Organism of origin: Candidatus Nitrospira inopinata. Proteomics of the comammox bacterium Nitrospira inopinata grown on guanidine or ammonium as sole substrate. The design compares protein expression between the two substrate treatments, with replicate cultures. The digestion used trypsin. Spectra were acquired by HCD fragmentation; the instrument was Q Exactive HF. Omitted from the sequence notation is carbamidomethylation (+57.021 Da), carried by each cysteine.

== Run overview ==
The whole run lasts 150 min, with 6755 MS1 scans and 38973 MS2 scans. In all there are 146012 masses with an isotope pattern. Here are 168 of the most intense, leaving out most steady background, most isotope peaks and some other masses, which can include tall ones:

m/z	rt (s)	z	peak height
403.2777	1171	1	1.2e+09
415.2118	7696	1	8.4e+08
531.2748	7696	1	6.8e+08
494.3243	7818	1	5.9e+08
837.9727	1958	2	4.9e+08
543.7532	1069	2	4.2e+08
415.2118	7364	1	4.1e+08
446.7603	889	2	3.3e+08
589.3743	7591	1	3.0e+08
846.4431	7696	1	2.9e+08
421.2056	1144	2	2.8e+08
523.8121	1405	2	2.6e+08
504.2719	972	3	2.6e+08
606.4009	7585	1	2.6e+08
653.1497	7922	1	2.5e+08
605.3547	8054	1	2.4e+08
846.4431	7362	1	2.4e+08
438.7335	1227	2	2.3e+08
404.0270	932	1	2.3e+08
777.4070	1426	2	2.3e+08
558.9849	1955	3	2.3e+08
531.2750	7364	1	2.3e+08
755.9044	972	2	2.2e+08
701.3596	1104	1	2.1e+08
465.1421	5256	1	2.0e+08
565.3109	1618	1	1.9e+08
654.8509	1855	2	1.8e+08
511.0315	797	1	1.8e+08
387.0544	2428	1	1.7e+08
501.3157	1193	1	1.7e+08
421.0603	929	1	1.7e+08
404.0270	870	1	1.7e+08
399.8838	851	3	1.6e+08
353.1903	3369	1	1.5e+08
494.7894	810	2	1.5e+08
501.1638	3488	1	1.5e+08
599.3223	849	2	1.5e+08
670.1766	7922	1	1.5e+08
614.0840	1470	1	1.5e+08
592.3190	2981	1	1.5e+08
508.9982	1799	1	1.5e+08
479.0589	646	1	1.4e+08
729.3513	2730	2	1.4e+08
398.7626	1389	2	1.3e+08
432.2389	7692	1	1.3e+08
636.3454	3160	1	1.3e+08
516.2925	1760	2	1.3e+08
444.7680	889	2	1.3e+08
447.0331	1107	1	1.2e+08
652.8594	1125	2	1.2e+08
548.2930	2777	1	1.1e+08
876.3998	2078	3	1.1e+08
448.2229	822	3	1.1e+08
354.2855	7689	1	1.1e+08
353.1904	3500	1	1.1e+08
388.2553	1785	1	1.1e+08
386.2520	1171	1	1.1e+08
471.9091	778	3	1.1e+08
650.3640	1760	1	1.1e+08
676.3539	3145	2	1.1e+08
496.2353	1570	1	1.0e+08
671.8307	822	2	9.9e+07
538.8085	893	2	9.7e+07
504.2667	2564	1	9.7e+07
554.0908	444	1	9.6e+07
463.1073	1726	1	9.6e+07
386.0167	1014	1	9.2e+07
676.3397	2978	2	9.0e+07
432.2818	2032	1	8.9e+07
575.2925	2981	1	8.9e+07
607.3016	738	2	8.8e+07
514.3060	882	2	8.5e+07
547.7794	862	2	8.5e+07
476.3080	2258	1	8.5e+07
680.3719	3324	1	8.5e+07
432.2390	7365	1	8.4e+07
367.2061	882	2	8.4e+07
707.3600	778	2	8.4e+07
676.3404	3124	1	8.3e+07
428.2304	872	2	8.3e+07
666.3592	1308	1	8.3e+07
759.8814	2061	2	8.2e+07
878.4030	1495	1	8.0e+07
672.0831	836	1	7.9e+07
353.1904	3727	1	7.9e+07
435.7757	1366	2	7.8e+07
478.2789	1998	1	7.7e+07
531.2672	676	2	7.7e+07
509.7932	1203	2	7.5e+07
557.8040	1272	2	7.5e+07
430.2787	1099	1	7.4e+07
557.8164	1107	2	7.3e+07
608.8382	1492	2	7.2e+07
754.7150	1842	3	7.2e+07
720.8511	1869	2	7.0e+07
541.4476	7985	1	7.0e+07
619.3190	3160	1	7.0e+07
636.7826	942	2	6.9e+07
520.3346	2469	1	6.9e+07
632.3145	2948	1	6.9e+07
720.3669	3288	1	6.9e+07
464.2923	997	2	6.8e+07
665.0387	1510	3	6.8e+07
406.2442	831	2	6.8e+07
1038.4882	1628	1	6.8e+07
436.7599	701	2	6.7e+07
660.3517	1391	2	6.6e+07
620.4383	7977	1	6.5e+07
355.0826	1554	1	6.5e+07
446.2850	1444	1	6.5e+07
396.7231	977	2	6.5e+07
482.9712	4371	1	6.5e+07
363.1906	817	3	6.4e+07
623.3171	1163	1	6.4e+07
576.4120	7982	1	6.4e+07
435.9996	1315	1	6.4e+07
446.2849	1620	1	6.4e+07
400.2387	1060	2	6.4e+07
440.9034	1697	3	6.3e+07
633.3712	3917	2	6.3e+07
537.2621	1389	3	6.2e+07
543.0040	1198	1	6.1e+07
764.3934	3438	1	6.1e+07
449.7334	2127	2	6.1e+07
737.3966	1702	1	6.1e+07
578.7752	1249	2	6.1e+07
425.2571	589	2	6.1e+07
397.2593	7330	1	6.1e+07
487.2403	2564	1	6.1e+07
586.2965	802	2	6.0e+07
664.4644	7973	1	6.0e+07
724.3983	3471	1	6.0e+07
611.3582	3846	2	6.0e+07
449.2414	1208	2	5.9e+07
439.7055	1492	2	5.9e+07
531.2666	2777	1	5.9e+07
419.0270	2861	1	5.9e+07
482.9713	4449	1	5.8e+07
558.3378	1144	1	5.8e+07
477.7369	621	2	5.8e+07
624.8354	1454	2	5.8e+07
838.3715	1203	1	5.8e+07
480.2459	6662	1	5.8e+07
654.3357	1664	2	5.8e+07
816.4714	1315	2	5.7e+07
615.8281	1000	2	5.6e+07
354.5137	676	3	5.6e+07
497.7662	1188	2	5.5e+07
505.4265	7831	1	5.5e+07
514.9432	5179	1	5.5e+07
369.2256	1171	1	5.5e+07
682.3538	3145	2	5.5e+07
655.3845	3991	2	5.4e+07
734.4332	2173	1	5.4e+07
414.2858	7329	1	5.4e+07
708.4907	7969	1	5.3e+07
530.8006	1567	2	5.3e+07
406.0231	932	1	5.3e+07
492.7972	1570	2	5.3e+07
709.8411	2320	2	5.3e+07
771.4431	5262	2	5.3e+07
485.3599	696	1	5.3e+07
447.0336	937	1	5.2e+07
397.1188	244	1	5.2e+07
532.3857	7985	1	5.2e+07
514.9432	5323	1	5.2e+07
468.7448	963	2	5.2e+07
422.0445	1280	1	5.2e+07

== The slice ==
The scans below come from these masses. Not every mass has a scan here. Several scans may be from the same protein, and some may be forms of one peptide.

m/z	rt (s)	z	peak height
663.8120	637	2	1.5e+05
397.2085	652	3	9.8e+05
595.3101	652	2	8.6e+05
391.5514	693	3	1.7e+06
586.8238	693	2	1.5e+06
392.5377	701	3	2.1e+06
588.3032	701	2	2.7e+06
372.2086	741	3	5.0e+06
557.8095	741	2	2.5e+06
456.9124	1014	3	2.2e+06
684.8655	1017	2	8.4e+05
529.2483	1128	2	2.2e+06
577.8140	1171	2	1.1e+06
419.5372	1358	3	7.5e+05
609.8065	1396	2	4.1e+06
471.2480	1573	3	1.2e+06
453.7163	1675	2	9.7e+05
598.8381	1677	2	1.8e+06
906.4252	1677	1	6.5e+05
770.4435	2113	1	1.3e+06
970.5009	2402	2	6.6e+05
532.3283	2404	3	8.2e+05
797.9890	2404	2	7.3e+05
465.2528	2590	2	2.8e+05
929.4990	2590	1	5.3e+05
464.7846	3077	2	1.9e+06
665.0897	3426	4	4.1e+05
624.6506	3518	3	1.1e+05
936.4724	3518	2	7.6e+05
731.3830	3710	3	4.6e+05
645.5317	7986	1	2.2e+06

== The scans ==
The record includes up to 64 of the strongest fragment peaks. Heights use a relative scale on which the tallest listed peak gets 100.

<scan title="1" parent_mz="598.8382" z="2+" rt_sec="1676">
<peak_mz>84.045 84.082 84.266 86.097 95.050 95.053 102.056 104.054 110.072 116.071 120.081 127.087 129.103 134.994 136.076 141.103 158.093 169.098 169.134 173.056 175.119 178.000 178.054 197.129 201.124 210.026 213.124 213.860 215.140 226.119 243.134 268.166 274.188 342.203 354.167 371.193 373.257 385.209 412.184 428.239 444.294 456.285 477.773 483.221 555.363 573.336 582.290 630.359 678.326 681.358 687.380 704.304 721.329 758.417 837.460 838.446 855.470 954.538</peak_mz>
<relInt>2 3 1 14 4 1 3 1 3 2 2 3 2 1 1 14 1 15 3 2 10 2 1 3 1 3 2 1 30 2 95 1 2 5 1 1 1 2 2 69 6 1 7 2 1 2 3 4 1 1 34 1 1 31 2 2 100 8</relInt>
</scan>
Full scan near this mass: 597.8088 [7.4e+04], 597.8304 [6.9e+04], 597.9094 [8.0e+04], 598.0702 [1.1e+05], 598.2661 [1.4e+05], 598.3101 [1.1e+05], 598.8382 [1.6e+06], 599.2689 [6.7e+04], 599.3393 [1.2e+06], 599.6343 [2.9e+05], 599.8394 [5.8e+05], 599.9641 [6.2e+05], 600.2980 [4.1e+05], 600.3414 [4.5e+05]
Ranking:
  LEVPAGGEAVVR (0.99)
Source protein: Mannosylglycerate hydrolase MGH1-like glycoside hydrolase domain-containing protein (NITINOP_0664, A0A0S4KMP4, Candidatus Nitrospira)
Peak identities:
y9 855.470
b2 243.134
y9++ 428.239
y7 687.380
y8 758.417
a2 215.140
int PA 169.098
int PA-CO 141.103
immonium L/I 86.097
y1 175.119
y10 954.538
y10++ 477.773
y4 444.294
b3 342.203
y6 630.359
int VP 197.129
int VP-CO 169.134
immonium E 102.056
int PAG 226.119
int PAGGE 412.184
y9-NH3 838.446
int PAGGEA 483.221
y9-H2O 837.460
y2 274.188
y5 573.336
immonium E-H2O 84.045
int VPA 268.166
y3 373.257
y1-NH3 158.093

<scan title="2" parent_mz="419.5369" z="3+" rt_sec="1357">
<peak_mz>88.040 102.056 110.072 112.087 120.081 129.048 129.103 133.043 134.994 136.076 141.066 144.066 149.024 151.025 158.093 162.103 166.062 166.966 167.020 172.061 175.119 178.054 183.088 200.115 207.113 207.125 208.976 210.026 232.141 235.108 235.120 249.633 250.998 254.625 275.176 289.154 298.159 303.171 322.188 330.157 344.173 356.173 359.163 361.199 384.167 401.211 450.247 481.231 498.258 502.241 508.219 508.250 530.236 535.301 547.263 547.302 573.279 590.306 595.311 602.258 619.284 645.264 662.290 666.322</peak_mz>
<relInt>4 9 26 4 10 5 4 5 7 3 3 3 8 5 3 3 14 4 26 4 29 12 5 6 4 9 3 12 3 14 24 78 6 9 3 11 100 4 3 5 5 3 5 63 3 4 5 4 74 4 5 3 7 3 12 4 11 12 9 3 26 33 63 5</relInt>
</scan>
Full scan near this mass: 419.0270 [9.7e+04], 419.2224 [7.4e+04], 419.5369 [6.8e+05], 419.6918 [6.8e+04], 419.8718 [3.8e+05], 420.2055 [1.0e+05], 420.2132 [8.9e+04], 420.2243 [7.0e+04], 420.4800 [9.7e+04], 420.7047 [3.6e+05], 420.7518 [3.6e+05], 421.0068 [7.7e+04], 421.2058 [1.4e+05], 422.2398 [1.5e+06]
Ranking:
  [Carbamyl]-RFAEDPHWR (0.90)
Source protein: Mannosylglycerate hydrolase MGH1-like glycoside hydrolase domain-containing protein (NITINOP_0664, A0A0S4KMP4, Candidatus Nitrospira)
Peak identities:
y4++ 298.159
y3++ 249.633
y3 498.258
y2 361.199
b5 662.290
b5-NH3 645.264
y1 175.119
immonium H 110.072
int PH 235.120
b4 547.263
immonium F 120.081
int PH-CO 207.125
immonium E 102.056
y4 595.311
b4-NH3 530.236
b1 200.115
b2-NH3 330.157
y2-NH3 344.173
y3-NH3 481.231
immonium D 88.040
immonium R-NH3 112.087
y1-NH3 158.093

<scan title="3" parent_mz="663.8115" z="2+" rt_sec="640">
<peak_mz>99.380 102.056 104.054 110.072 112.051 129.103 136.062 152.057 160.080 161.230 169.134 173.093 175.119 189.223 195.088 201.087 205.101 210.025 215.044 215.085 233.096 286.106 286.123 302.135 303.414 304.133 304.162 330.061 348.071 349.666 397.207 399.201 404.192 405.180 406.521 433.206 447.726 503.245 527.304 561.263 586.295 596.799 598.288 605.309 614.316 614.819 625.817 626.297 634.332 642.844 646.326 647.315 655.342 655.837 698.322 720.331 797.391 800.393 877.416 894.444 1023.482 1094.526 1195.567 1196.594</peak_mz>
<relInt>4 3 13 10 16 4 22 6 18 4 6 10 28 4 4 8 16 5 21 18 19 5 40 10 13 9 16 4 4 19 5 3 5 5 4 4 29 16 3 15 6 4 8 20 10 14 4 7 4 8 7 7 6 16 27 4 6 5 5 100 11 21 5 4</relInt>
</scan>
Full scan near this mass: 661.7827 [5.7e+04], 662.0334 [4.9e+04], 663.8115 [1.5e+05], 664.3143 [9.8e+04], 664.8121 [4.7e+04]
Ranking:
  MTAEPVHQEER (0.99)
Source protein: MEKHLA domain-containing protein (NITINOP_0798, A0A0S4KQZ1, Candidatus Nitrospira)
Peak identities:
y7 894.444
b3-H2O 286.123
y7++ 447.726
y1 175.119
y5 698.322
y9 1094.526
y5++ 349.666
b2 233.096
b2-H2O 215.085
y8-H2O++ 503.245
a2 205.101
y2 304.162
y4 561.263
immonium M 104.054
y8 1023.482
immonium H 110.072
int TAE 302.135
int TA 173.093
b3 304.133
int AE 201.087
y10++ 598.288
y6 797.391
y7-NH3 877.416
int AEPV 397.207
y10 1195.567
y3 433.206
int PVHQEE 720.331
immonium E 102.056
y6++ 399.201

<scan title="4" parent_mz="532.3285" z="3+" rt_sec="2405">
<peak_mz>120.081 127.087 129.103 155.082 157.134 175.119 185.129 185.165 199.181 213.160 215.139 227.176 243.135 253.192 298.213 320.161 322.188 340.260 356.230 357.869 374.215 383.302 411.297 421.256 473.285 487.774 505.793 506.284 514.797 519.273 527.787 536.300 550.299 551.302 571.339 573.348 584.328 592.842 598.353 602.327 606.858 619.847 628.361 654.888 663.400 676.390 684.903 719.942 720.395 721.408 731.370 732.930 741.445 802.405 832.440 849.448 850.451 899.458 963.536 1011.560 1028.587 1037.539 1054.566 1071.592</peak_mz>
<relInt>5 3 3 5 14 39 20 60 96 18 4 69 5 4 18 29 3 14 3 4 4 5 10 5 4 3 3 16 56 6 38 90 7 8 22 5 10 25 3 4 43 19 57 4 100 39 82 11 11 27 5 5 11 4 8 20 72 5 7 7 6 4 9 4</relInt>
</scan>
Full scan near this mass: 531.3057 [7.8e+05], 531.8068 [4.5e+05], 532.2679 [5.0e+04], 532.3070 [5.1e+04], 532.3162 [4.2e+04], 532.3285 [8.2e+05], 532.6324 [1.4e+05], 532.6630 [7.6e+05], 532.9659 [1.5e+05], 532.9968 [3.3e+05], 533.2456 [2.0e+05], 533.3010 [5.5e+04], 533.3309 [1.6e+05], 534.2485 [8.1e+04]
Ranking:
  LLLAIPTK[Carbamyl]ERLER (0.90)
Source protein: Mannosylglycerate hydrolase MGH1-like glycoside hydrolase domain-containing protein (NITINOP_0664, A0A0S4KMP4, Candidatus Nitrospira)
Peak identities:
a2 199.181
y8++ 536.300
y11++ 684.903
b2 227.176
y10++ 628.361
y11-NH3++ 676.390
y1 175.119
y8-NH3++ 527.787
y9++ 592.842
int LA 185.129
y10-NH3++ 619.847
int LLA 298.213
int LA-CO 157.134
b3 340.260
y12++ 741.445
y9-NH3++ 584.328
b4 411.297
y8-NH3 1054.566
a4 383.302
int LE 243.135
y12-NH3++ 732.930
y4 573.348
y8 1071.592
int LE-CO 215.139
y7++ 487.774

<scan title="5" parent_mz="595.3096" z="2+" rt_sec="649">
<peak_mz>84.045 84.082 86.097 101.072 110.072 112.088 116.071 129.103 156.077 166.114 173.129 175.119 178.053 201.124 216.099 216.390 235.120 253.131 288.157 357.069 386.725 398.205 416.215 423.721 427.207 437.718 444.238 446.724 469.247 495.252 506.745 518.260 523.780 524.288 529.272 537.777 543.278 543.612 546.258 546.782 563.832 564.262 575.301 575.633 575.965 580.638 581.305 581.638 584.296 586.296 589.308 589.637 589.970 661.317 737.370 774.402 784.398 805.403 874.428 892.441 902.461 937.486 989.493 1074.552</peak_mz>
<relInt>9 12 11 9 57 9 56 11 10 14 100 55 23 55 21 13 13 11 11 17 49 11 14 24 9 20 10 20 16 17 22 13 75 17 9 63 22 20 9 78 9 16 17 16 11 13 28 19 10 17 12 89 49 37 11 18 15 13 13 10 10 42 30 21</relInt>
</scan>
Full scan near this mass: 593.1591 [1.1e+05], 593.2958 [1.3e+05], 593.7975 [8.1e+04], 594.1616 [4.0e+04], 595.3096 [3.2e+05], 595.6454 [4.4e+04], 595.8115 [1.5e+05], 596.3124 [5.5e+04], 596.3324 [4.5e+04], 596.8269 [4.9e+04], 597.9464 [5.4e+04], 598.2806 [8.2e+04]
Ranking:
  SLSQIHRDHP (0.99)
Source protein: Mannosylglycerate hydrolase MGH1-like glycoside hydrolase domain-containing protein (NITINOP_0664, A0A0S4KMP4, Candidatus Nitrospira)
Peak identities:
a2 173.129
b9++ 537.777
immonium H 110.072
y1 116.071
b2 201.124
b8 937.486
y5 661.317
y8 989.493
y9-NH3++ 543.278
b9 1074.552
int SQ 216.099
y6 774.402
y8++ 495.252
b8++ 469.247
b4 416.215
y2-H2O 235.120
b4-H2O 398.205
y2 253.131
immonium L/I 86.097
b3 288.157
y7 902.461
int HRDH 546.258
immonium Q 101.072
immonium Q-NH3 84.045
immonium R-NH3 112.088

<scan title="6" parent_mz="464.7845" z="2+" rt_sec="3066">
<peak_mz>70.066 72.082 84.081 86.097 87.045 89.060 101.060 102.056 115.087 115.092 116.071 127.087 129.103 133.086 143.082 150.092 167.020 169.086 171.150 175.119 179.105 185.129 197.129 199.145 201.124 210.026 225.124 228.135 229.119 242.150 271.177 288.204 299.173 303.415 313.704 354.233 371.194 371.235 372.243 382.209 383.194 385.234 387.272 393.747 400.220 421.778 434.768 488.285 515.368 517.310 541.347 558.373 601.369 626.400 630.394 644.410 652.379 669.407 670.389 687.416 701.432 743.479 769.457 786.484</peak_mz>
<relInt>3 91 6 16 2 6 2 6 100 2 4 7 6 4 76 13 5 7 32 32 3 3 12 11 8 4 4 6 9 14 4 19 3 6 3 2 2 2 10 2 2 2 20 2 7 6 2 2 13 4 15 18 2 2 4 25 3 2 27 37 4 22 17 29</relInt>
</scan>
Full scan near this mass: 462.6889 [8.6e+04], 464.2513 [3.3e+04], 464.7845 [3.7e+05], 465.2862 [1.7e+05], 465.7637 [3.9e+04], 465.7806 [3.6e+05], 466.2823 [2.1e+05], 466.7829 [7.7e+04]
Ranking:
  [Carbamyl]-AIALSLAAR (0.35)
  QIEAKALR (0.05)
More than one peptide fits the precursor and some of the fragments.
Source protein: Mannosylglycerate hydrolase MGH1-like glycoside hydrolase domain-containing protein (NITINOP_0664, A0A0S4KMP4, Candidatus Nitrospira), if the peptide is right
Peak identities (top candidate):
y1 175.119
immonium L/I 86.097
b2 228.135
a3 271.177
y7 701.432
y5 517.310
y6 630.394
b3 299.173

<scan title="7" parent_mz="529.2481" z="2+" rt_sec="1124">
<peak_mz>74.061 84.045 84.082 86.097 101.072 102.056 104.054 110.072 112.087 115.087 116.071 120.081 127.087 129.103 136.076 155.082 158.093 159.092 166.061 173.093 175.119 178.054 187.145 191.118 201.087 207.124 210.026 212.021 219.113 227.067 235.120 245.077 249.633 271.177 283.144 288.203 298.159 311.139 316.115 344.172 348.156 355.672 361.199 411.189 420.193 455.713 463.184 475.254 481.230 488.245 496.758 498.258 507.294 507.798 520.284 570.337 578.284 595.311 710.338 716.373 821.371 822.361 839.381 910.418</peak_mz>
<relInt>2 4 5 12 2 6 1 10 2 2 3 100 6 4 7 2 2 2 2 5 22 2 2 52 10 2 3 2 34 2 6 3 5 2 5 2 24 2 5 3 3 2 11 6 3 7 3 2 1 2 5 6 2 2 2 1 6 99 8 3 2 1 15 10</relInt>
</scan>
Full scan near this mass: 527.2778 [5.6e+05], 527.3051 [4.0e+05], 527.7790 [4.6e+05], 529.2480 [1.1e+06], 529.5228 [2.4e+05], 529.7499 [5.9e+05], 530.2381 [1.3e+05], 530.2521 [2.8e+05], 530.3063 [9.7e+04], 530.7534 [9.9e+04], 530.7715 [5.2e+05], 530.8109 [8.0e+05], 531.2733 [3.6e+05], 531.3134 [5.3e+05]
Against scan 2, the neutral mass is about 199.11 Da lighter. The peaks in common include scan 2's y1, y2, y3, y4 and y4++. Shifted by that mass: that scan's b4 to 348.156 (b3 here), b5 to 463.184 (b4 here).
Ranking:
  FAEDPHWR (0.99)
Source protein: Mannosylglycerate hydrolase MGH1-like glycoside hydrolase domain-containing protein (NITINOP_0664, A0A0S4KMP4, Candidatus Nitrospira)
Peak identities:
immonium F 120.081
y4 595.311
a2 191.118
b2 219.113
y4++ 298.159
y1 175.119
y6 839.381
y2 361.199
y7 910.418
immonium H 110.072
int AE 201.087
y5 710.338
y7++ 455.713
y6-H2O++ 411.189
immonium E 102.056
int PH 235.120
y3 498.258
y4-NH3 578.284
int AE-CO 173.093
int AED 316.115
immonium E-H2O 84.045
y2-NH3 344.172
b3 348.156
int ED 245.077
y6++ 420.193
b4 463.184
y1-NH3 158.093
immonium R-NH3 112.087
int ED-H2O 227.067
y5++ 355.672
y6-H2O 821.371
immonium W 159.092
int PH-CO 207.124
y3-NH3 481.230
y6-NH3 822.361

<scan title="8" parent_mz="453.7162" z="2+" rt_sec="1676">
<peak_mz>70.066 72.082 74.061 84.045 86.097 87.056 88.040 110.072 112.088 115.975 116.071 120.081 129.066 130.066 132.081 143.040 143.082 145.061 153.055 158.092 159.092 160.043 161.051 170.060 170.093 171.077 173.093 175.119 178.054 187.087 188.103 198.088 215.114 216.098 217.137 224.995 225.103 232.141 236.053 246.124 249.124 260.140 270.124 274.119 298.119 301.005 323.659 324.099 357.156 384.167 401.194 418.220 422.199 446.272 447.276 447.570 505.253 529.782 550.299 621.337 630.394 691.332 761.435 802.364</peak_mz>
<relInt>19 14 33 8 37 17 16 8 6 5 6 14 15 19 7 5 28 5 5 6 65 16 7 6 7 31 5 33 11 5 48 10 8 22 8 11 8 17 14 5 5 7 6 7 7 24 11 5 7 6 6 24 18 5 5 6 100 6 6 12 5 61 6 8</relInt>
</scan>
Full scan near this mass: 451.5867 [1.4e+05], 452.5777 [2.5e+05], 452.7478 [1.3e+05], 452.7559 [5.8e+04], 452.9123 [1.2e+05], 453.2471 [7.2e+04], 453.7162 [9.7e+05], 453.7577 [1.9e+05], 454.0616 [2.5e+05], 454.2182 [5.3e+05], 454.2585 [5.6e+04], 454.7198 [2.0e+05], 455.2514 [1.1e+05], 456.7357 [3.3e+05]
Ranking:
  NTWSWGR (0.99)
Source protein: Mannosylglycerate hydrolase MGH1-like glycoside hydrolase domain-containing protein (NITINOP_0664, A0A0S4KMP4, Candidatus Nitrospira)
Peak identities:
y4 505.253
immonium W 159.092
y5 691.332
a2 188.103
immonium T 74.061
y1 175.119
y3 418.220
b2 216.098
a1 87.056
y2 232.141
b2-H2O 198.088
y2-NH3 215.114
int WS 274.119
y3-NH3 401.194
y1-NH3 158.092
b3-H2O 384.167
immonium R-NH3 112.088
int WS-CO 246.124

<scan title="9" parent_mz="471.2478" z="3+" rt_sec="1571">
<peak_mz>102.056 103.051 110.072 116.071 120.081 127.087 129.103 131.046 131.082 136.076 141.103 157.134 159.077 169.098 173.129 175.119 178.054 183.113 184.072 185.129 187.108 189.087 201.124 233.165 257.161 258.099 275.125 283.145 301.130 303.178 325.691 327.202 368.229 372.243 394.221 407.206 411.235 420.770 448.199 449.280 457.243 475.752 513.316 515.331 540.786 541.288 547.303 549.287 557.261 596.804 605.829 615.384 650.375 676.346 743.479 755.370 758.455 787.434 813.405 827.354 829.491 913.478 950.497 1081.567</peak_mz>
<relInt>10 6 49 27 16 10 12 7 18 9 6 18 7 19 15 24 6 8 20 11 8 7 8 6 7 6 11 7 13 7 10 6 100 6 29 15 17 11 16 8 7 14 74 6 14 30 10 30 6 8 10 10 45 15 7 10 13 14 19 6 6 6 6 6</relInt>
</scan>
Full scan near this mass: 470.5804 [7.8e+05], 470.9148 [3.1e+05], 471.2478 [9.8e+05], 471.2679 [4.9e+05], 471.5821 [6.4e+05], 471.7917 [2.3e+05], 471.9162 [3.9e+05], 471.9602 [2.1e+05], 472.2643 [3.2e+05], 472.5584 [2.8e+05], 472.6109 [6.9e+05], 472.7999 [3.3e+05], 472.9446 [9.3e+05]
Ranking:
  [Carbamyl]-SAIFYHHPLQR (0.90)
Source protein: Peptide methionine sulfoxide reductase MsrA (msrA, A0A0S4KV81, Candidatus Nitrospira)
Peak identities:
y4 513.316
immonium H 110.072
y5 650.375
y8++ 549.287
y6++ 394.221
y1 175.119
b2-H2O 184.072
immonium F 120.081
int FYH 448.199
y7++ 475.752
y6 787.434
y9++ 605.829
y5++ 325.691
immonium Y 136.076
b1 131.046
y4++ 257.161
y2 303.178
a1 103.051
y7 950.497

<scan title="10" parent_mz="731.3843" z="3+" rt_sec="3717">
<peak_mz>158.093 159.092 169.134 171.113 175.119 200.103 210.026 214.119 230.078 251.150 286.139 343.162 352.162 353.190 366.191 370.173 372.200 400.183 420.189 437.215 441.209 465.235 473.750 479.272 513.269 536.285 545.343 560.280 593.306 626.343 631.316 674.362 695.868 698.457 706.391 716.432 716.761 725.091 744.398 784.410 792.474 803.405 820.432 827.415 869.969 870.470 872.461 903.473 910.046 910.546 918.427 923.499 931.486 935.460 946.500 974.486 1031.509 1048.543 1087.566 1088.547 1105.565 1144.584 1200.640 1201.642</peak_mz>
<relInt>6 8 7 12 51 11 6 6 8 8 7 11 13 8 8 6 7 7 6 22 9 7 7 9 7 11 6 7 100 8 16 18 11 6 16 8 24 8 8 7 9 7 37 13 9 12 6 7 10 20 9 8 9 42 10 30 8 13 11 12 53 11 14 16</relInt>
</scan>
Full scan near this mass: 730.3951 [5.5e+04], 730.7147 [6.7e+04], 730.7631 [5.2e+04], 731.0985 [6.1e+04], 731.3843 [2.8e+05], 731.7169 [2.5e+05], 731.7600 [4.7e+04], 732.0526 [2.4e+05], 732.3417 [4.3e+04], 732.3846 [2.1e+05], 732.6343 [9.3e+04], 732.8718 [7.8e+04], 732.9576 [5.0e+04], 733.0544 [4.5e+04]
Ranking:
  GK[Carbamyl]HLFSGGFLGLDNIGVFDR (0.90)
Source protein: Mannosylglycerate hydrolase MGH1-like glycoside hydrolase domain-containing protein (NITINOP_0664, A0A0S4KMP4, Candidatus Nitrospira)
Peak identities:
y5 593.306
y10 1105.565
y1 175.119
y8 935.460
y7 820.432
b9 974.486
y3 437.215
y12-H2O++ 674.362
y11-H2O M+1 1201.642
y6 706.391
y11-H2O 1200.640
y9 1048.543
b8 827.415
y10-NH3 1088.547
int LG 171.113
b10 1087.566
b11 1144.584
int LDN 343.162
y4 536.285
b4 479.272
y8-NH3 918.427
int DN 230.078
b5 626.343
b3 366.191
int HL 251.150
y9-NH3 1031.509
int GLD 286.139
int GLDN 400.183
y7-NH3 803.405
y1-NH3 158.093
y3-NH3 420.189

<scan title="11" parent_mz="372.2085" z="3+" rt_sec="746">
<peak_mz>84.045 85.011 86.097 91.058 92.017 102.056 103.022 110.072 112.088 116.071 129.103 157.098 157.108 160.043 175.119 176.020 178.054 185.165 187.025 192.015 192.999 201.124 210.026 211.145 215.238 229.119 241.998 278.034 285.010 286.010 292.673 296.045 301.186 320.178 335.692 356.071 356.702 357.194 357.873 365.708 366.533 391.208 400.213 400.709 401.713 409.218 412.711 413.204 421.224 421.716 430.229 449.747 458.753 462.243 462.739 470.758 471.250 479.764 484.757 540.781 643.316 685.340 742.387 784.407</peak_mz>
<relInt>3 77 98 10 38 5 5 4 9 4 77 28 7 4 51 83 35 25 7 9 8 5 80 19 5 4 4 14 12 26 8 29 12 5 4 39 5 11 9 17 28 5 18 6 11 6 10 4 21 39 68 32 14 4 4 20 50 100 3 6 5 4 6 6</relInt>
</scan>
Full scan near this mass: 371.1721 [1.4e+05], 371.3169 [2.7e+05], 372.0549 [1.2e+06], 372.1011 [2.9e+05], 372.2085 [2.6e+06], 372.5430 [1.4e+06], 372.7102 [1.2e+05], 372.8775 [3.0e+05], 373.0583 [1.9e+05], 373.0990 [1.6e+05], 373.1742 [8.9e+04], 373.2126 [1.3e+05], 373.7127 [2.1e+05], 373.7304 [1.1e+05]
Ranking:
  [Carbamyl]-LVEENRRR (0.90)
Source protein: Mannosylglycerate hydrolase MGH1-like glycoside hydrolase domain-containing protein (NITINOP_0664, A0A0S4KMP4, Candidatus Nitrospira)
Peak identities:
y7++ 479.764
immonium L/I 86.097
a1 129.103
y6++ 430.229
y1 175.119
y7-NH3++ 471.250
y6-NH3++ 421.716
prec-NH3+++ 366.533
b1 157.098
y6-H2O++ 421.224
y5++ 365.708
y4++ 301.186
y5-NH3++ 357.194
immonium R-NH3 112.088
y4-NH3++ 292.673
y1-H2O 157.108
y5-H2O++ 356.702
immonium E 102.056
y7+++ 320.178
int VE-CO 201.124
int VE 229.119
b7-NH3++ 462.243
immonium E-H2O 84.045

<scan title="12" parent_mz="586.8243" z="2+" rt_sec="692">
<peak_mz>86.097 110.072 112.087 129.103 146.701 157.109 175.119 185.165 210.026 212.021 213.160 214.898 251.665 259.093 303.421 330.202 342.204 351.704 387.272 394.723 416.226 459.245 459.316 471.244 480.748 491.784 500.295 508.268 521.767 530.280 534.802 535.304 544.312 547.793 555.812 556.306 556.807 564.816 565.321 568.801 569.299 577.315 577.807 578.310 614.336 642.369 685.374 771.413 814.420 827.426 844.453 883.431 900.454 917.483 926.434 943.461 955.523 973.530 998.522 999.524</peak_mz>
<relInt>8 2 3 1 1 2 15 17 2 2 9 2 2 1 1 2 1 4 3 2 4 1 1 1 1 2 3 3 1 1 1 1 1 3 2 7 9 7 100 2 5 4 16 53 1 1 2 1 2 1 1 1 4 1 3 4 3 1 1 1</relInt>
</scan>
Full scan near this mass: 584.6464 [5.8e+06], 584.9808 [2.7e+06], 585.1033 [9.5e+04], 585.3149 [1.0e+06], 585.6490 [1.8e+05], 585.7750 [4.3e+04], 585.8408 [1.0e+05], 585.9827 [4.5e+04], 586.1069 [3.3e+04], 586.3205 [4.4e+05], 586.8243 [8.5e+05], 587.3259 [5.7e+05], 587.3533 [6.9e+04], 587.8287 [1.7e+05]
Ranking:
  LVEEAERK[Carbamyl]R (0.90)
Source protein: Mannosylglycerate hydrolase MGH1-like glycoside hydrolase domain-containing protein (NITINOP_0664, A0A0S4KMP4, Candidatus Nitrospira)
Peak identities:
prec-NH3++ 578.310
a2 185.165
y1 175.119
b2 213.160
immonium L/I 86.097
y7-NH3 943.461
y6++ 416.226
y5++ 351.704
immonium R-NH3 112.087
y6-NH3 814.420
y1-H2O 157.109
y5-NH3 685.374
y7++ 480.748
y8++ 530.280
y8-NH3++ 521.767
b3 342.204
y4-NH3 614.336
b8 998.522
int EE 259.093
b4 471.244
b7 827.426

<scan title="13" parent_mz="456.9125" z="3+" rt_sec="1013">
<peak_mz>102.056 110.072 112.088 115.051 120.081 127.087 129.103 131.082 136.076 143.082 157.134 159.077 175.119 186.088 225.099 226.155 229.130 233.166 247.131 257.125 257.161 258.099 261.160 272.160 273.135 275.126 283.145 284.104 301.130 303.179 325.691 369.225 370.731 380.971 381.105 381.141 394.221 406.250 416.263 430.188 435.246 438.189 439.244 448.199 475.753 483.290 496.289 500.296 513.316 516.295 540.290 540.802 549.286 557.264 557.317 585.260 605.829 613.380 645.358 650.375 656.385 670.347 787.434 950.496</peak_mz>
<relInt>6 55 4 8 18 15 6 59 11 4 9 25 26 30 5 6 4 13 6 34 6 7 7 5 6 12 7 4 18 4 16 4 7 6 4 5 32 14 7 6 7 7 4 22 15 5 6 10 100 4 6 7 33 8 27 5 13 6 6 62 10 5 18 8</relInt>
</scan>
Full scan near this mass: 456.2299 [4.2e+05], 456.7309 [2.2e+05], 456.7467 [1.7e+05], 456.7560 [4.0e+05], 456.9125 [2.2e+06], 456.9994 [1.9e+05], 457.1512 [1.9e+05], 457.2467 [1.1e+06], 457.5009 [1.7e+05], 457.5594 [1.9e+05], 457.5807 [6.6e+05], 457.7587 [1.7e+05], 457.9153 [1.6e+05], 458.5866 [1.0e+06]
Against scan 9, this peptide measures about 43.01 Da lighter. Shared peaks include that scan's y5, y5++, y6, y6++, y7, y7++, y8++ and y9++.
Ranking:
  SAIFYHHPLQR (0.99)
Source protein: Peptide methionine sulfoxide reductase MsrA (msrA, A0A0S4KV81, Candidatus Nitrospira)
Peak identities:
y4 513.316
y5 650.375
a2 131.082
immonium H 110.072
y8++ 549.286
y6++ 394.221
y1 175.119
b2 159.077
int FYH 448.199
int YH 301.130
immonium F 120.081
y6 787.434
y5++ 325.691
y7++ 475.753
int IF-CO 233.166
y9++ 605.829
int HH 275.126
immonium Y 136.076
y7 950.496
int YHH 438.189
int IF 261.160
y3 416.263
y4++ 257.161
int HH-CO 247.131
y4-NH3 496.289
int YH-CO 273.135
b3 272.160
int FYHH 585.260
y2 303.179
immonium R-NH3 112.088

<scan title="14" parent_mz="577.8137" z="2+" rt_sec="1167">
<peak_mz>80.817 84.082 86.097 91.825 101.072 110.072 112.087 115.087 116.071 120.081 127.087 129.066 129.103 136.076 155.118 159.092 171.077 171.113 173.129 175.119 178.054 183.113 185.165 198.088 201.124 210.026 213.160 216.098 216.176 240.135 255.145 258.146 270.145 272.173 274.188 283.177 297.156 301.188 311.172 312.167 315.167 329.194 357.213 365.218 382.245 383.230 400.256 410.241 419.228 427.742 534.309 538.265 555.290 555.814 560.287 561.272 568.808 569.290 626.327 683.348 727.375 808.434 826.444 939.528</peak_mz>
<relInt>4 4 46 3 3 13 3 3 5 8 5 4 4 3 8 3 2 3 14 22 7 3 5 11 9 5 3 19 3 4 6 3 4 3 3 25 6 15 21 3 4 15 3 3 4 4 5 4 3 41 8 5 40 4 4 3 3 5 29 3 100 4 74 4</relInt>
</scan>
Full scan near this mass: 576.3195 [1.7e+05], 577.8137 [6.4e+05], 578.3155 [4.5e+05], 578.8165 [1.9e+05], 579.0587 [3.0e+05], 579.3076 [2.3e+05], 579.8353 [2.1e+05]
Ranking:
  AGSIVTAPEGPR (0.99)
Source protein: D-alanine aminotransferase (dat, A0A0S4KTR3, Candidatus Nitrospira)
Peak identities:
y7 727.375
immonium L/I 86.097
y5 555.290
y6 626.327
y1 175.119
b4-H2O 311.172
b3 216.098
y3 329.194
int SI-CO 173.129
b3-H2O 198.088
int SI 201.124
y2-NH3 255.145
int IV-CO 185.165
y5-NH3 538.265
int GSI-H2O 240.135
y9 939.528
b2 129.066
b5-H2O 410.241
int TAP 270.145
a2 101.072
int GSI 258.146
y3-NH3 312.167
immonium R-NH3 112.087
int GSIV 357.213
int IV 213.160
y2 272.173
int SI-H2O 183.113
prec-H2O++ 568.808

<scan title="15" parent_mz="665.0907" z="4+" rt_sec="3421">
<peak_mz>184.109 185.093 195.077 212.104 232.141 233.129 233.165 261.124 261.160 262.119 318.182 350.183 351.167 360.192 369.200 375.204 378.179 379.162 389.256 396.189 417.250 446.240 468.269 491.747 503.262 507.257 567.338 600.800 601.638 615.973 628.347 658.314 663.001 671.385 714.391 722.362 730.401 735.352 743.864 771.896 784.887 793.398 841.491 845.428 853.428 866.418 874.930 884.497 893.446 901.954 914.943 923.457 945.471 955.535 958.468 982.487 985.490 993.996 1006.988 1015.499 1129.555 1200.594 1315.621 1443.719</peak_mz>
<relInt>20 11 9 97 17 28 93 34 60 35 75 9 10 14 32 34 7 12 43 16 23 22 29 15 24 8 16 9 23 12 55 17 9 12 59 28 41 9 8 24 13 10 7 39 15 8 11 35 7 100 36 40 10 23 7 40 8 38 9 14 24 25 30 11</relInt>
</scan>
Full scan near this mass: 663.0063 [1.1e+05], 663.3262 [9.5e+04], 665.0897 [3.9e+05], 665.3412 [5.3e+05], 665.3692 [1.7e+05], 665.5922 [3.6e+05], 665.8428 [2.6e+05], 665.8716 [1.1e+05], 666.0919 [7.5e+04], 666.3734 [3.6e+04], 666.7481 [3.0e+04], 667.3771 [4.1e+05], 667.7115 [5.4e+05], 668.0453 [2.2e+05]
Ranking: none found

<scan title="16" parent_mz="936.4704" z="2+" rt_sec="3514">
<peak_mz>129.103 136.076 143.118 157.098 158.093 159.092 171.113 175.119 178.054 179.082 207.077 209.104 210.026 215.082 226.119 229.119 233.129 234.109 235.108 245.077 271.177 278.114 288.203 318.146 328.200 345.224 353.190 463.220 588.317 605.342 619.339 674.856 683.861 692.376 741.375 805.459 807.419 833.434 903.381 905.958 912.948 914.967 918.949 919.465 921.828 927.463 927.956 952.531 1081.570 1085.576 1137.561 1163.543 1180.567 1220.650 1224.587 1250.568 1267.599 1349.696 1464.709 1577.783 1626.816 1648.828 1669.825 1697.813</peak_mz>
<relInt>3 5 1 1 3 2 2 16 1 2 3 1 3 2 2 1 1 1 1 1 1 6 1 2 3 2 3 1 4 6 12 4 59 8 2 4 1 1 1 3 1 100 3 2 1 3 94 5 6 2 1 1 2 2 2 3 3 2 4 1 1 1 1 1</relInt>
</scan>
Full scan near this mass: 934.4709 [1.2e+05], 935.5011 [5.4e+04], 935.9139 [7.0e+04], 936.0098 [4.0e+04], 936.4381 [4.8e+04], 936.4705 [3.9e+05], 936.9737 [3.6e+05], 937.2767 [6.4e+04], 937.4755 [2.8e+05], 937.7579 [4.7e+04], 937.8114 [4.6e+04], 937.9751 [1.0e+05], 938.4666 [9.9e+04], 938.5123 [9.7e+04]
Ranking:
  [Carbamyl]-YALDEREFLSPYGLR (0.90)
Source protein: Mannosylglycerate hydrolase MGH1-like glycoside hydrolase domain-containing protein (NITINOP_0664, A0A0S4KMP4, Candidatus Nitrospira)
Peak identities:
prec-NH3++ 927.956
y11++ 683.861
y1 175.119
y10++ 619.339
y6 692.376
y9 1081.570
y5 605.342
b2 278.114
y8 952.531
immonium Y 136.076
y11-H2O++ 674.856
y5-NH3 588.317
y12-NH3 1464.709
y7 805.459
b10 1267.599
y1-NH3 158.093
b1 207.077
b10-NH3 1250.568
y3-NH3 328.200
prec-H2O++ 927.463
a1 179.082
y12++ 741.375
int PYG 318.146
y10-NH3 1220.650
y3 345.224
y11-NH3 1349.696
int GL 171.113
b9 1180.567
int GL-CO 143.118
b14 1697.813
b9-NH3 1163.543
y2 288.203
y2-NH3 271.177
int LD 229.119
b7-NH3 903.381
y14-NH3 1648.828
a14 1669.825
y14++ 833.434
int DE 245.077

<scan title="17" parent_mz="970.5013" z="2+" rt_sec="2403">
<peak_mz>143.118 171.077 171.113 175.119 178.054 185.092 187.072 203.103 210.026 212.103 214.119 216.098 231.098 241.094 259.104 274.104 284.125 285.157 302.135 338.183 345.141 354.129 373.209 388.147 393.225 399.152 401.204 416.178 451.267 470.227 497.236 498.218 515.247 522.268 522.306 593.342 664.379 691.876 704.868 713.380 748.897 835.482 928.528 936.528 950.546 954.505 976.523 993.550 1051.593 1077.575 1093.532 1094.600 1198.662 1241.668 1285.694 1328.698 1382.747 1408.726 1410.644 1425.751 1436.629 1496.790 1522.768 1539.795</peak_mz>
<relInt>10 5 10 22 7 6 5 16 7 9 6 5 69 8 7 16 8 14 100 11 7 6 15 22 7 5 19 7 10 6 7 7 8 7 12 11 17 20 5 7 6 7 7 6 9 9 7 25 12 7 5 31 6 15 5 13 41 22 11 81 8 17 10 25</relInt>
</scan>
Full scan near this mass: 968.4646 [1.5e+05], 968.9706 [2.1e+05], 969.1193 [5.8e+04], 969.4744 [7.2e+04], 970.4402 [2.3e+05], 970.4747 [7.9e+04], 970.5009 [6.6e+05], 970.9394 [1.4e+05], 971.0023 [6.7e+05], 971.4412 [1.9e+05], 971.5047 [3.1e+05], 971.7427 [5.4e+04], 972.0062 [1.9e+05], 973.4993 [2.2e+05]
Ranking:
  TEAVNPSFTGTK[Carbamyl]AAALYR (0.90)
Source protein: Mannosylglycerate hydrolase MGH1-like glycoside hydrolase domain-containing protein (NITINOP_0664, A0A0S4KMP4, Candidatus Nitrospira)
Peak identities:
b3 302.135
y13 1425.751
b2 231.098
y10 1094.600
y9 993.550
y14 1539.795
y13-NH3 1408.726
y1 175.119
b4 401.204
y6 664.379
a2 203.103
a4 373.209
y11 1241.668
int AVN 285.157
y12 1328.698
y4 522.306
y5 593.342
y2 338.183
y14-NH3 1522.768
int AV-CO 143.118
y3 451.267
int AV 171.113
int NP 212.103
b5 515.247
b3-H2O 284.125
y13++ 713.380
b5-H2O 497.236
y9-NH3 976.523
y10-NH3 1077.575
b5-NH3 498.218
y7 835.482
y8 936.528
int PS 185.092
int VN 214.119
y13-NH3++ 704.868

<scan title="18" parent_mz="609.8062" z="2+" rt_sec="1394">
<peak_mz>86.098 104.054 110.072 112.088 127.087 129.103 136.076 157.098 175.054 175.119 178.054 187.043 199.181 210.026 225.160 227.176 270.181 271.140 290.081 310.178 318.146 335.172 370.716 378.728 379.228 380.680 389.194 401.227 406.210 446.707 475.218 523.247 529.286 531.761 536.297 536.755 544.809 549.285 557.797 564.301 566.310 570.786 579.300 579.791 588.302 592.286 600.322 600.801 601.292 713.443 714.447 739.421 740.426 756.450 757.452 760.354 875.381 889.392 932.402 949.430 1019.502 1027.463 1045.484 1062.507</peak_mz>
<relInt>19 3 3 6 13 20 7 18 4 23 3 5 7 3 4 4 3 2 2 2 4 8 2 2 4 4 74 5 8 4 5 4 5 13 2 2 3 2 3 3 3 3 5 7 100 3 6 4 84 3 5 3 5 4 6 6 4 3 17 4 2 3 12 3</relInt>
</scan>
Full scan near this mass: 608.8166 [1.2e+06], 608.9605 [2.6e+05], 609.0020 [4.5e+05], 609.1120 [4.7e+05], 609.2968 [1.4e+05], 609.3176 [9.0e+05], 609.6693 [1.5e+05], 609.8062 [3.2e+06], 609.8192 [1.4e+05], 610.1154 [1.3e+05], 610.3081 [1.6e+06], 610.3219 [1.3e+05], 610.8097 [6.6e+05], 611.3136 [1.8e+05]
Ranking:
  [Carbamyl]-LLGDCAQSRR (0.90)
Source protein: Mannosylglycerate hydrolase MGH1-like glycoside hydrolase domain-containing protein (NITINOP_0664, A0A0S4KMP4, Candidatus Nitrospira)
Peak identities:
prec-NH3++ 601.292
y6++ 389.194
y1 175.119
a1 129.103
immonium L/I 86.098
b1 157.098
y8-NH3 932.402
y9++ 531.761
y9-NH3 1045.484
immonium R-NH3 112.088
y6-NH3 760.354
y5-NH3 600.322
y4-NH3 529.286
y8++ 475.218
y3-NH3 401.227
y9-NH3++ 523.247
y6-NH3++ 380.680
y8 949.430
y7-NH3 875.381
prec-H2O++ 600.801
y7++ 446.707
y9 1062.507
b2 270.181
b9-NH3 1027.463

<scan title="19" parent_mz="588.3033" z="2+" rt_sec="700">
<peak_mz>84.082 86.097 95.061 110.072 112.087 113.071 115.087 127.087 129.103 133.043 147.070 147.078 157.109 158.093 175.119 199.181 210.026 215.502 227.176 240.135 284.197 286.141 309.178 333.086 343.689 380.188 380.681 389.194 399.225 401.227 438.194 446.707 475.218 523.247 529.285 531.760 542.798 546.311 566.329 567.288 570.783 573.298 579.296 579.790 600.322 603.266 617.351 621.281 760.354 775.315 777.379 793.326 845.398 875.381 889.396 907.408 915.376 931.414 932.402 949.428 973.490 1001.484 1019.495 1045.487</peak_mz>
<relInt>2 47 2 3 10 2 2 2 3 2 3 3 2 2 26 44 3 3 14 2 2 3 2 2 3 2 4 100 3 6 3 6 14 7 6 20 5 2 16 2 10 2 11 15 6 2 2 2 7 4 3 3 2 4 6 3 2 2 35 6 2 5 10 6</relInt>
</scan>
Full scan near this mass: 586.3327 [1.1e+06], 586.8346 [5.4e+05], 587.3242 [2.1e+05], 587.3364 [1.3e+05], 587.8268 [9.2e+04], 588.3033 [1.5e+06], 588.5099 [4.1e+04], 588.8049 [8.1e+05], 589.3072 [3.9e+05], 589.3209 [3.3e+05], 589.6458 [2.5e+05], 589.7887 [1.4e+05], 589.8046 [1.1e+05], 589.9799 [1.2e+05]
Relative to scan 18, this peptide measures about 43.01 Da lighter. The peaks in common include that scan's y1, y6++, y7++, y8, y8++ and y9++. Moved by the same mass: that scan's b2 to 227.176.
Ranking:
  LLGDCAQSRR (0.99)
Source protein: Mannosylglycerate hydrolase MGH1-like glycoside hydrolase domain-containing protein (NITINOP_0664, A0A0S4KMP4, Candidatus Nitrospira)
Peak identities:
y6++ 389.194
immonium L/I 86.097
a2 199.181
y8-NH3 932.402
y1 175.119
y9++ 531.760
prec-NH3++ 579.790
y8++ 475.218
b2 227.176
prec-H2O++ 579.296
immonium R-NH3 112.087
y6-NH3 760.354
y9-NH3++ 523.247
y8 949.428
y9-NH3 1045.487
y4-NH3 529.285
y5-NH3 600.322
y7++ 446.707
y3-NH3 401.227
b9 1001.484
y6-NH3++ 380.681
y7-NH3 875.381
y7-NH3++ 438.194
b4 399.225
y6 777.379
int LGD 286.141
b3 284.197
y8-H2O 931.414
int GDC 333.086
y5++ 309.178
y4 546.311
y5 617.351
a9 973.490
immonium C(cam) 133.043
y1-NH3 158.093
y1-H2O 157.109
y6-H2O++ 380.188

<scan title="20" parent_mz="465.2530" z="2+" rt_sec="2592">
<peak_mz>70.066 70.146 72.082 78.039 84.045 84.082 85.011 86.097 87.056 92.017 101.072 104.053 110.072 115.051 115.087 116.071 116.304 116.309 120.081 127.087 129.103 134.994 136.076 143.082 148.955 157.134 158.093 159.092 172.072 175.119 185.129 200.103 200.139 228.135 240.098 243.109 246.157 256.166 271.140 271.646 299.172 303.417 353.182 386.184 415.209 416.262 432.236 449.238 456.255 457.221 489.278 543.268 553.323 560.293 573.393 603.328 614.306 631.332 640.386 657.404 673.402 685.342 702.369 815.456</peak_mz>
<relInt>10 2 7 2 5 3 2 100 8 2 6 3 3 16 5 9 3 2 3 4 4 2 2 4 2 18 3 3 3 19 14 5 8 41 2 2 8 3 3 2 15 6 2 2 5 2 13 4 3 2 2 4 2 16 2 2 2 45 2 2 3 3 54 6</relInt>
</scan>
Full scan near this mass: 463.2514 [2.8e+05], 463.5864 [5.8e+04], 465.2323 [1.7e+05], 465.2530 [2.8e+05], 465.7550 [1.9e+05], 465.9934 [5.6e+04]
Ranking:
  [Carbamyl]-ALAAQWAR (0.85)
Source protein: D-alanine aminotransferase (dat, A0A0S4KTR3, Candidatus Nitrospira)
Peak identities:
immonium L/I 86.097
y6 702.369
y5 631.332
b2 228.135
y1 175.119
int LA-CO 157.134
b1 115.051
y4 560.293
b3 299.172
int LA 185.129
y3 432.236
a1 87.056
y2 246.157
a2 200.139
y7 815.456
immonium Q 101.072
immonium Q-NH3 84.045
y3-NH3 415.209
int AQ 200.103
int AA-CO 115.087
y4-NH3 543.268
int AA 143.082
int AAQ 271.140
int LAA 256.166
y6-NH3 685.342
y1-NH3 158.093
immonium W 159.092
int AQW 386.184
int AAQW 457.221
y5-NH3 614.306

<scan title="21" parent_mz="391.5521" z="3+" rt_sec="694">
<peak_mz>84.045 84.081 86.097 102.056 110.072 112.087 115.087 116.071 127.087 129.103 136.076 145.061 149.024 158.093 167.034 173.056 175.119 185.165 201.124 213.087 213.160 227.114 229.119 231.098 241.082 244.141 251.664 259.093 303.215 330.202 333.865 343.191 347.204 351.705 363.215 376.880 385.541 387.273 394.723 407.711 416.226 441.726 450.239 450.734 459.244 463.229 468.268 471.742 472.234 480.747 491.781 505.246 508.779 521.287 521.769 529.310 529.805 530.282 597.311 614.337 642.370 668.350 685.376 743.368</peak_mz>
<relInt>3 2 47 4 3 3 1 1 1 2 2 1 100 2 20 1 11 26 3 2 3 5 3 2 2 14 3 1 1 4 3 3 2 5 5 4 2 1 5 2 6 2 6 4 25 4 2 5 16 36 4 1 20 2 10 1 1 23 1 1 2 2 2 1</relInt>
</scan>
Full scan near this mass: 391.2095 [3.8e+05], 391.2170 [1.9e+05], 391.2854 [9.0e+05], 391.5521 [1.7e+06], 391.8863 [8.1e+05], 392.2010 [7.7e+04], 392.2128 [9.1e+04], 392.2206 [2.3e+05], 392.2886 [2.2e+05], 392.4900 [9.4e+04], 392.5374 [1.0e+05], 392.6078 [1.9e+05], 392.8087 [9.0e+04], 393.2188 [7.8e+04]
The same neutral mass as scan 12, in a different charge state and at about the same time. Shared peaks include that scan's b2, y1, y5++, y6++, y7++ and y8++.
Ranking:
  LVEEAERK[Carbamyl]R (0.70)
Source protein: Mannosylglycerate hydrolase MGH1-like glycoside hydrolase domain-containing protein (NITINOP_0664, A0A0S4KMP4, Candidatus Nitrospira), if the peptide is right
Peak identities:
immonium L/I 86.097
y7++ 480.747
a2 185.165
y8++ 530.282
y7-NH3++ 472.234
y1 175.119
y8-NH3++ 521.769
y6++ 416.226
y5++ 351.705
y7-H2O++ 471.742
immonium E 102.056
y3++ 251.664
b2 213.160
int VE-CO 201.124
immonium R-NH3 112.087
immonium E-H2O 84.045
y5-NH3++ 343.191
int VE 229.119
y5-NH3 685.376
y1-NH3 158.093
int EE-CO 231.098
y6-NH3++ 407.711
int EE-H2O 241.082
y4-NH3 614.337
int EE 259.093

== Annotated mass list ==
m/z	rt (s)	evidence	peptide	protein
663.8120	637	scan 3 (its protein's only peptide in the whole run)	MTAEPVHQEER	MEKHLA domain-containing protein (A0A0S4KQZ1) (rests on one peptide)
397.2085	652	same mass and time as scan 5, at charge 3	SLSQIHRDHP	Mannosylglycerate hydrolase MGH1-like glycoside hydrolase domain-containing protein (A0A0S4KMP4)
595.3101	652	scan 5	SLSQIHRDHP	Mannosylglycerate hydrolase MGH1-like glycoside hydrolase domain-containing protein (A0A0S4KMP4)
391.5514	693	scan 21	LVEEAERK[Carbamyl]R (uncertain)	Mannosylglycerate hydrolase MGH1-like glycoside hydrolase domain-containing protein (A0A0S4KMP4), if the peptide is right
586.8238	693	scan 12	LVEEAERK[Carbamyl]R	Mannosylglycerate hydrolase MGH1-like glycoside hydrolase domain-containing protein (A0A0S4KMP4)
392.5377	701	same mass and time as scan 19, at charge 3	LLGDCAQSRR	Mannosylglycerate hydrolase MGH1-like glycoside hydrolase domain-containing protein (A0A0S4KMP4)
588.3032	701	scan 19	LLGDCAQSRR	Mannosylglycerate hydrolase MGH1-like glycoside hydrolase domain-containing protein (A0A0S4KMP4)
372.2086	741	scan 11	[Carbamyl]-LVEENRRR	Mannosylglycerate hydrolase MGH1-like glycoside hydrolase domain-containing protein (A0A0S4KMP4)
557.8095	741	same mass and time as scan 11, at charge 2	[Carbamyl]-LVEENRRR	Mannosylglycerate hydrolase MGH1-like glycoside hydrolase domain-containing protein (A0A0S4KMP4)
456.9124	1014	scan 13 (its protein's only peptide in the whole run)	SAIFYHHPLQR	msrA (rests on one peptide)
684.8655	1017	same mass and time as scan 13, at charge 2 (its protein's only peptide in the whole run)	SAIFYHHPLQR	msrA (rests on one peptide)
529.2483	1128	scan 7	FAEDPHWR	Mannosylglycerate hydrolase MGH1-like glycoside hydrolase domain-containing protein (A0A0S4KMP4)
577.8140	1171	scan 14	AGSIVTAPEGPR	dat
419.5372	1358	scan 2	[Carbamyl]-RFAEDPHWR	Mannosylglycerate hydrolase MGH1-like glycoside hydrolase domain-containing protein (A0A0S4KMP4)
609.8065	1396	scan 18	[Carbamyl]-LLGDCAQSRR	Mannosylglycerate hydrolase MGH1-like glycoside hydrolase domain-containing protein (A0A0S4KMP4)
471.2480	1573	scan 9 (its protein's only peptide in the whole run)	[Carbamyl]-SAIFYHHPLQR	msrA (rests on one peptide)
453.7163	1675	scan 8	NTWSWGR	Mannosylglycerate hydrolase MGH1-like glycoside hydrolase domain-containing protein (A0A0S4KMP4)
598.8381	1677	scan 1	LEVPAGGEAVVR	Mannosylglycerate hydrolase MGH1-like glycoside hydrolase domain-containing protein (A0A0S4KMP4)
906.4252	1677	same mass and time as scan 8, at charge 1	NTWSWGR	Mannosylglycerate hydrolase MGH1-like glycoside hydrolase domain-containing protein (A0A0S4KMP4)
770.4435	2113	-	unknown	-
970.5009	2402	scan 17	TEAVNPSFTGTK[Carbamyl]AAALYR	Mannosylglycerate hydrolase MGH1-like glycoside hydrolase domain-containing protein (A0A0S4KMP4)
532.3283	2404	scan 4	LLLAIPTK[Carbamyl]ERLER	Mannosylglycerate hydrolase MGH1-like glycoside hydrolase domain-containing protein (A0A0S4KMP4)
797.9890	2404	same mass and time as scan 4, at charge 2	LLLAIPTK[Carbamyl]ERLER	Mannosylglycerate hydrolase MGH1-like glycoside hydrolase domain-containing protein (A0A0S4KMP4)
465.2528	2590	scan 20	[Carbamyl]-ALAAQWAR	dat
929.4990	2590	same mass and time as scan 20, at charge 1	[Carbamyl]-ALAAQWAR	dat
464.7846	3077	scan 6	[Carbamyl]-AIALSLAAR (only a guess)	Mannosylglycerate hydrolase MGH1-like glycoside hydrolase domain-containing protein (A0A0S4KMP4), if the peptide is right
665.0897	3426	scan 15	unknown	-
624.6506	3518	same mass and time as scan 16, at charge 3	[Carbamyl]-YALDEREFLSPYGLR	Mannosylglycerate hydrolase MGH1-like glycoside hydrolase domain-containing protein (A0A0S4KMP4)
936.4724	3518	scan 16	[Carbamyl]-YALDEREFLSPYGLR	Mannosylglycerate hydrolase MGH1-like glycoside hydrolase domain-containing protein (A0A0S4KMP4)
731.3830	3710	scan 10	GK[Carbamyl]HLFSGGFLGLDNIGVFDR	Mannosylglycerate hydrolase MGH1-like glycoside hydrolase domain-containing protein (A0A0S4KMP4)
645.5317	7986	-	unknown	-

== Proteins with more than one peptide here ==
- Scans 1, 2, 4, 5, 7, 8, 10, 11, 12, 16, 17, 18 and 19: 12 peptides of Mannosylglycerate hydrolase MGH1-like glycoside hydrolase domain-containing protein (NITINOP_0664, A0A0S4KMP4, Candidatus Nitrospira). These scans cover residues 14-22, 144-151, 212-218, 297-326, 536-555, 702-714, 718-742, 844-852 and 884-893 of its 909 residues. Scans 6 and 21 may belong here too.
- Scans 14 and 20: 2 peptides of D-alanine aminotransferase (dat, A0A0S4KTR3, Candidatus Nitrospira). These scans cover residues 190-201 and 269-276 of its 279 residues.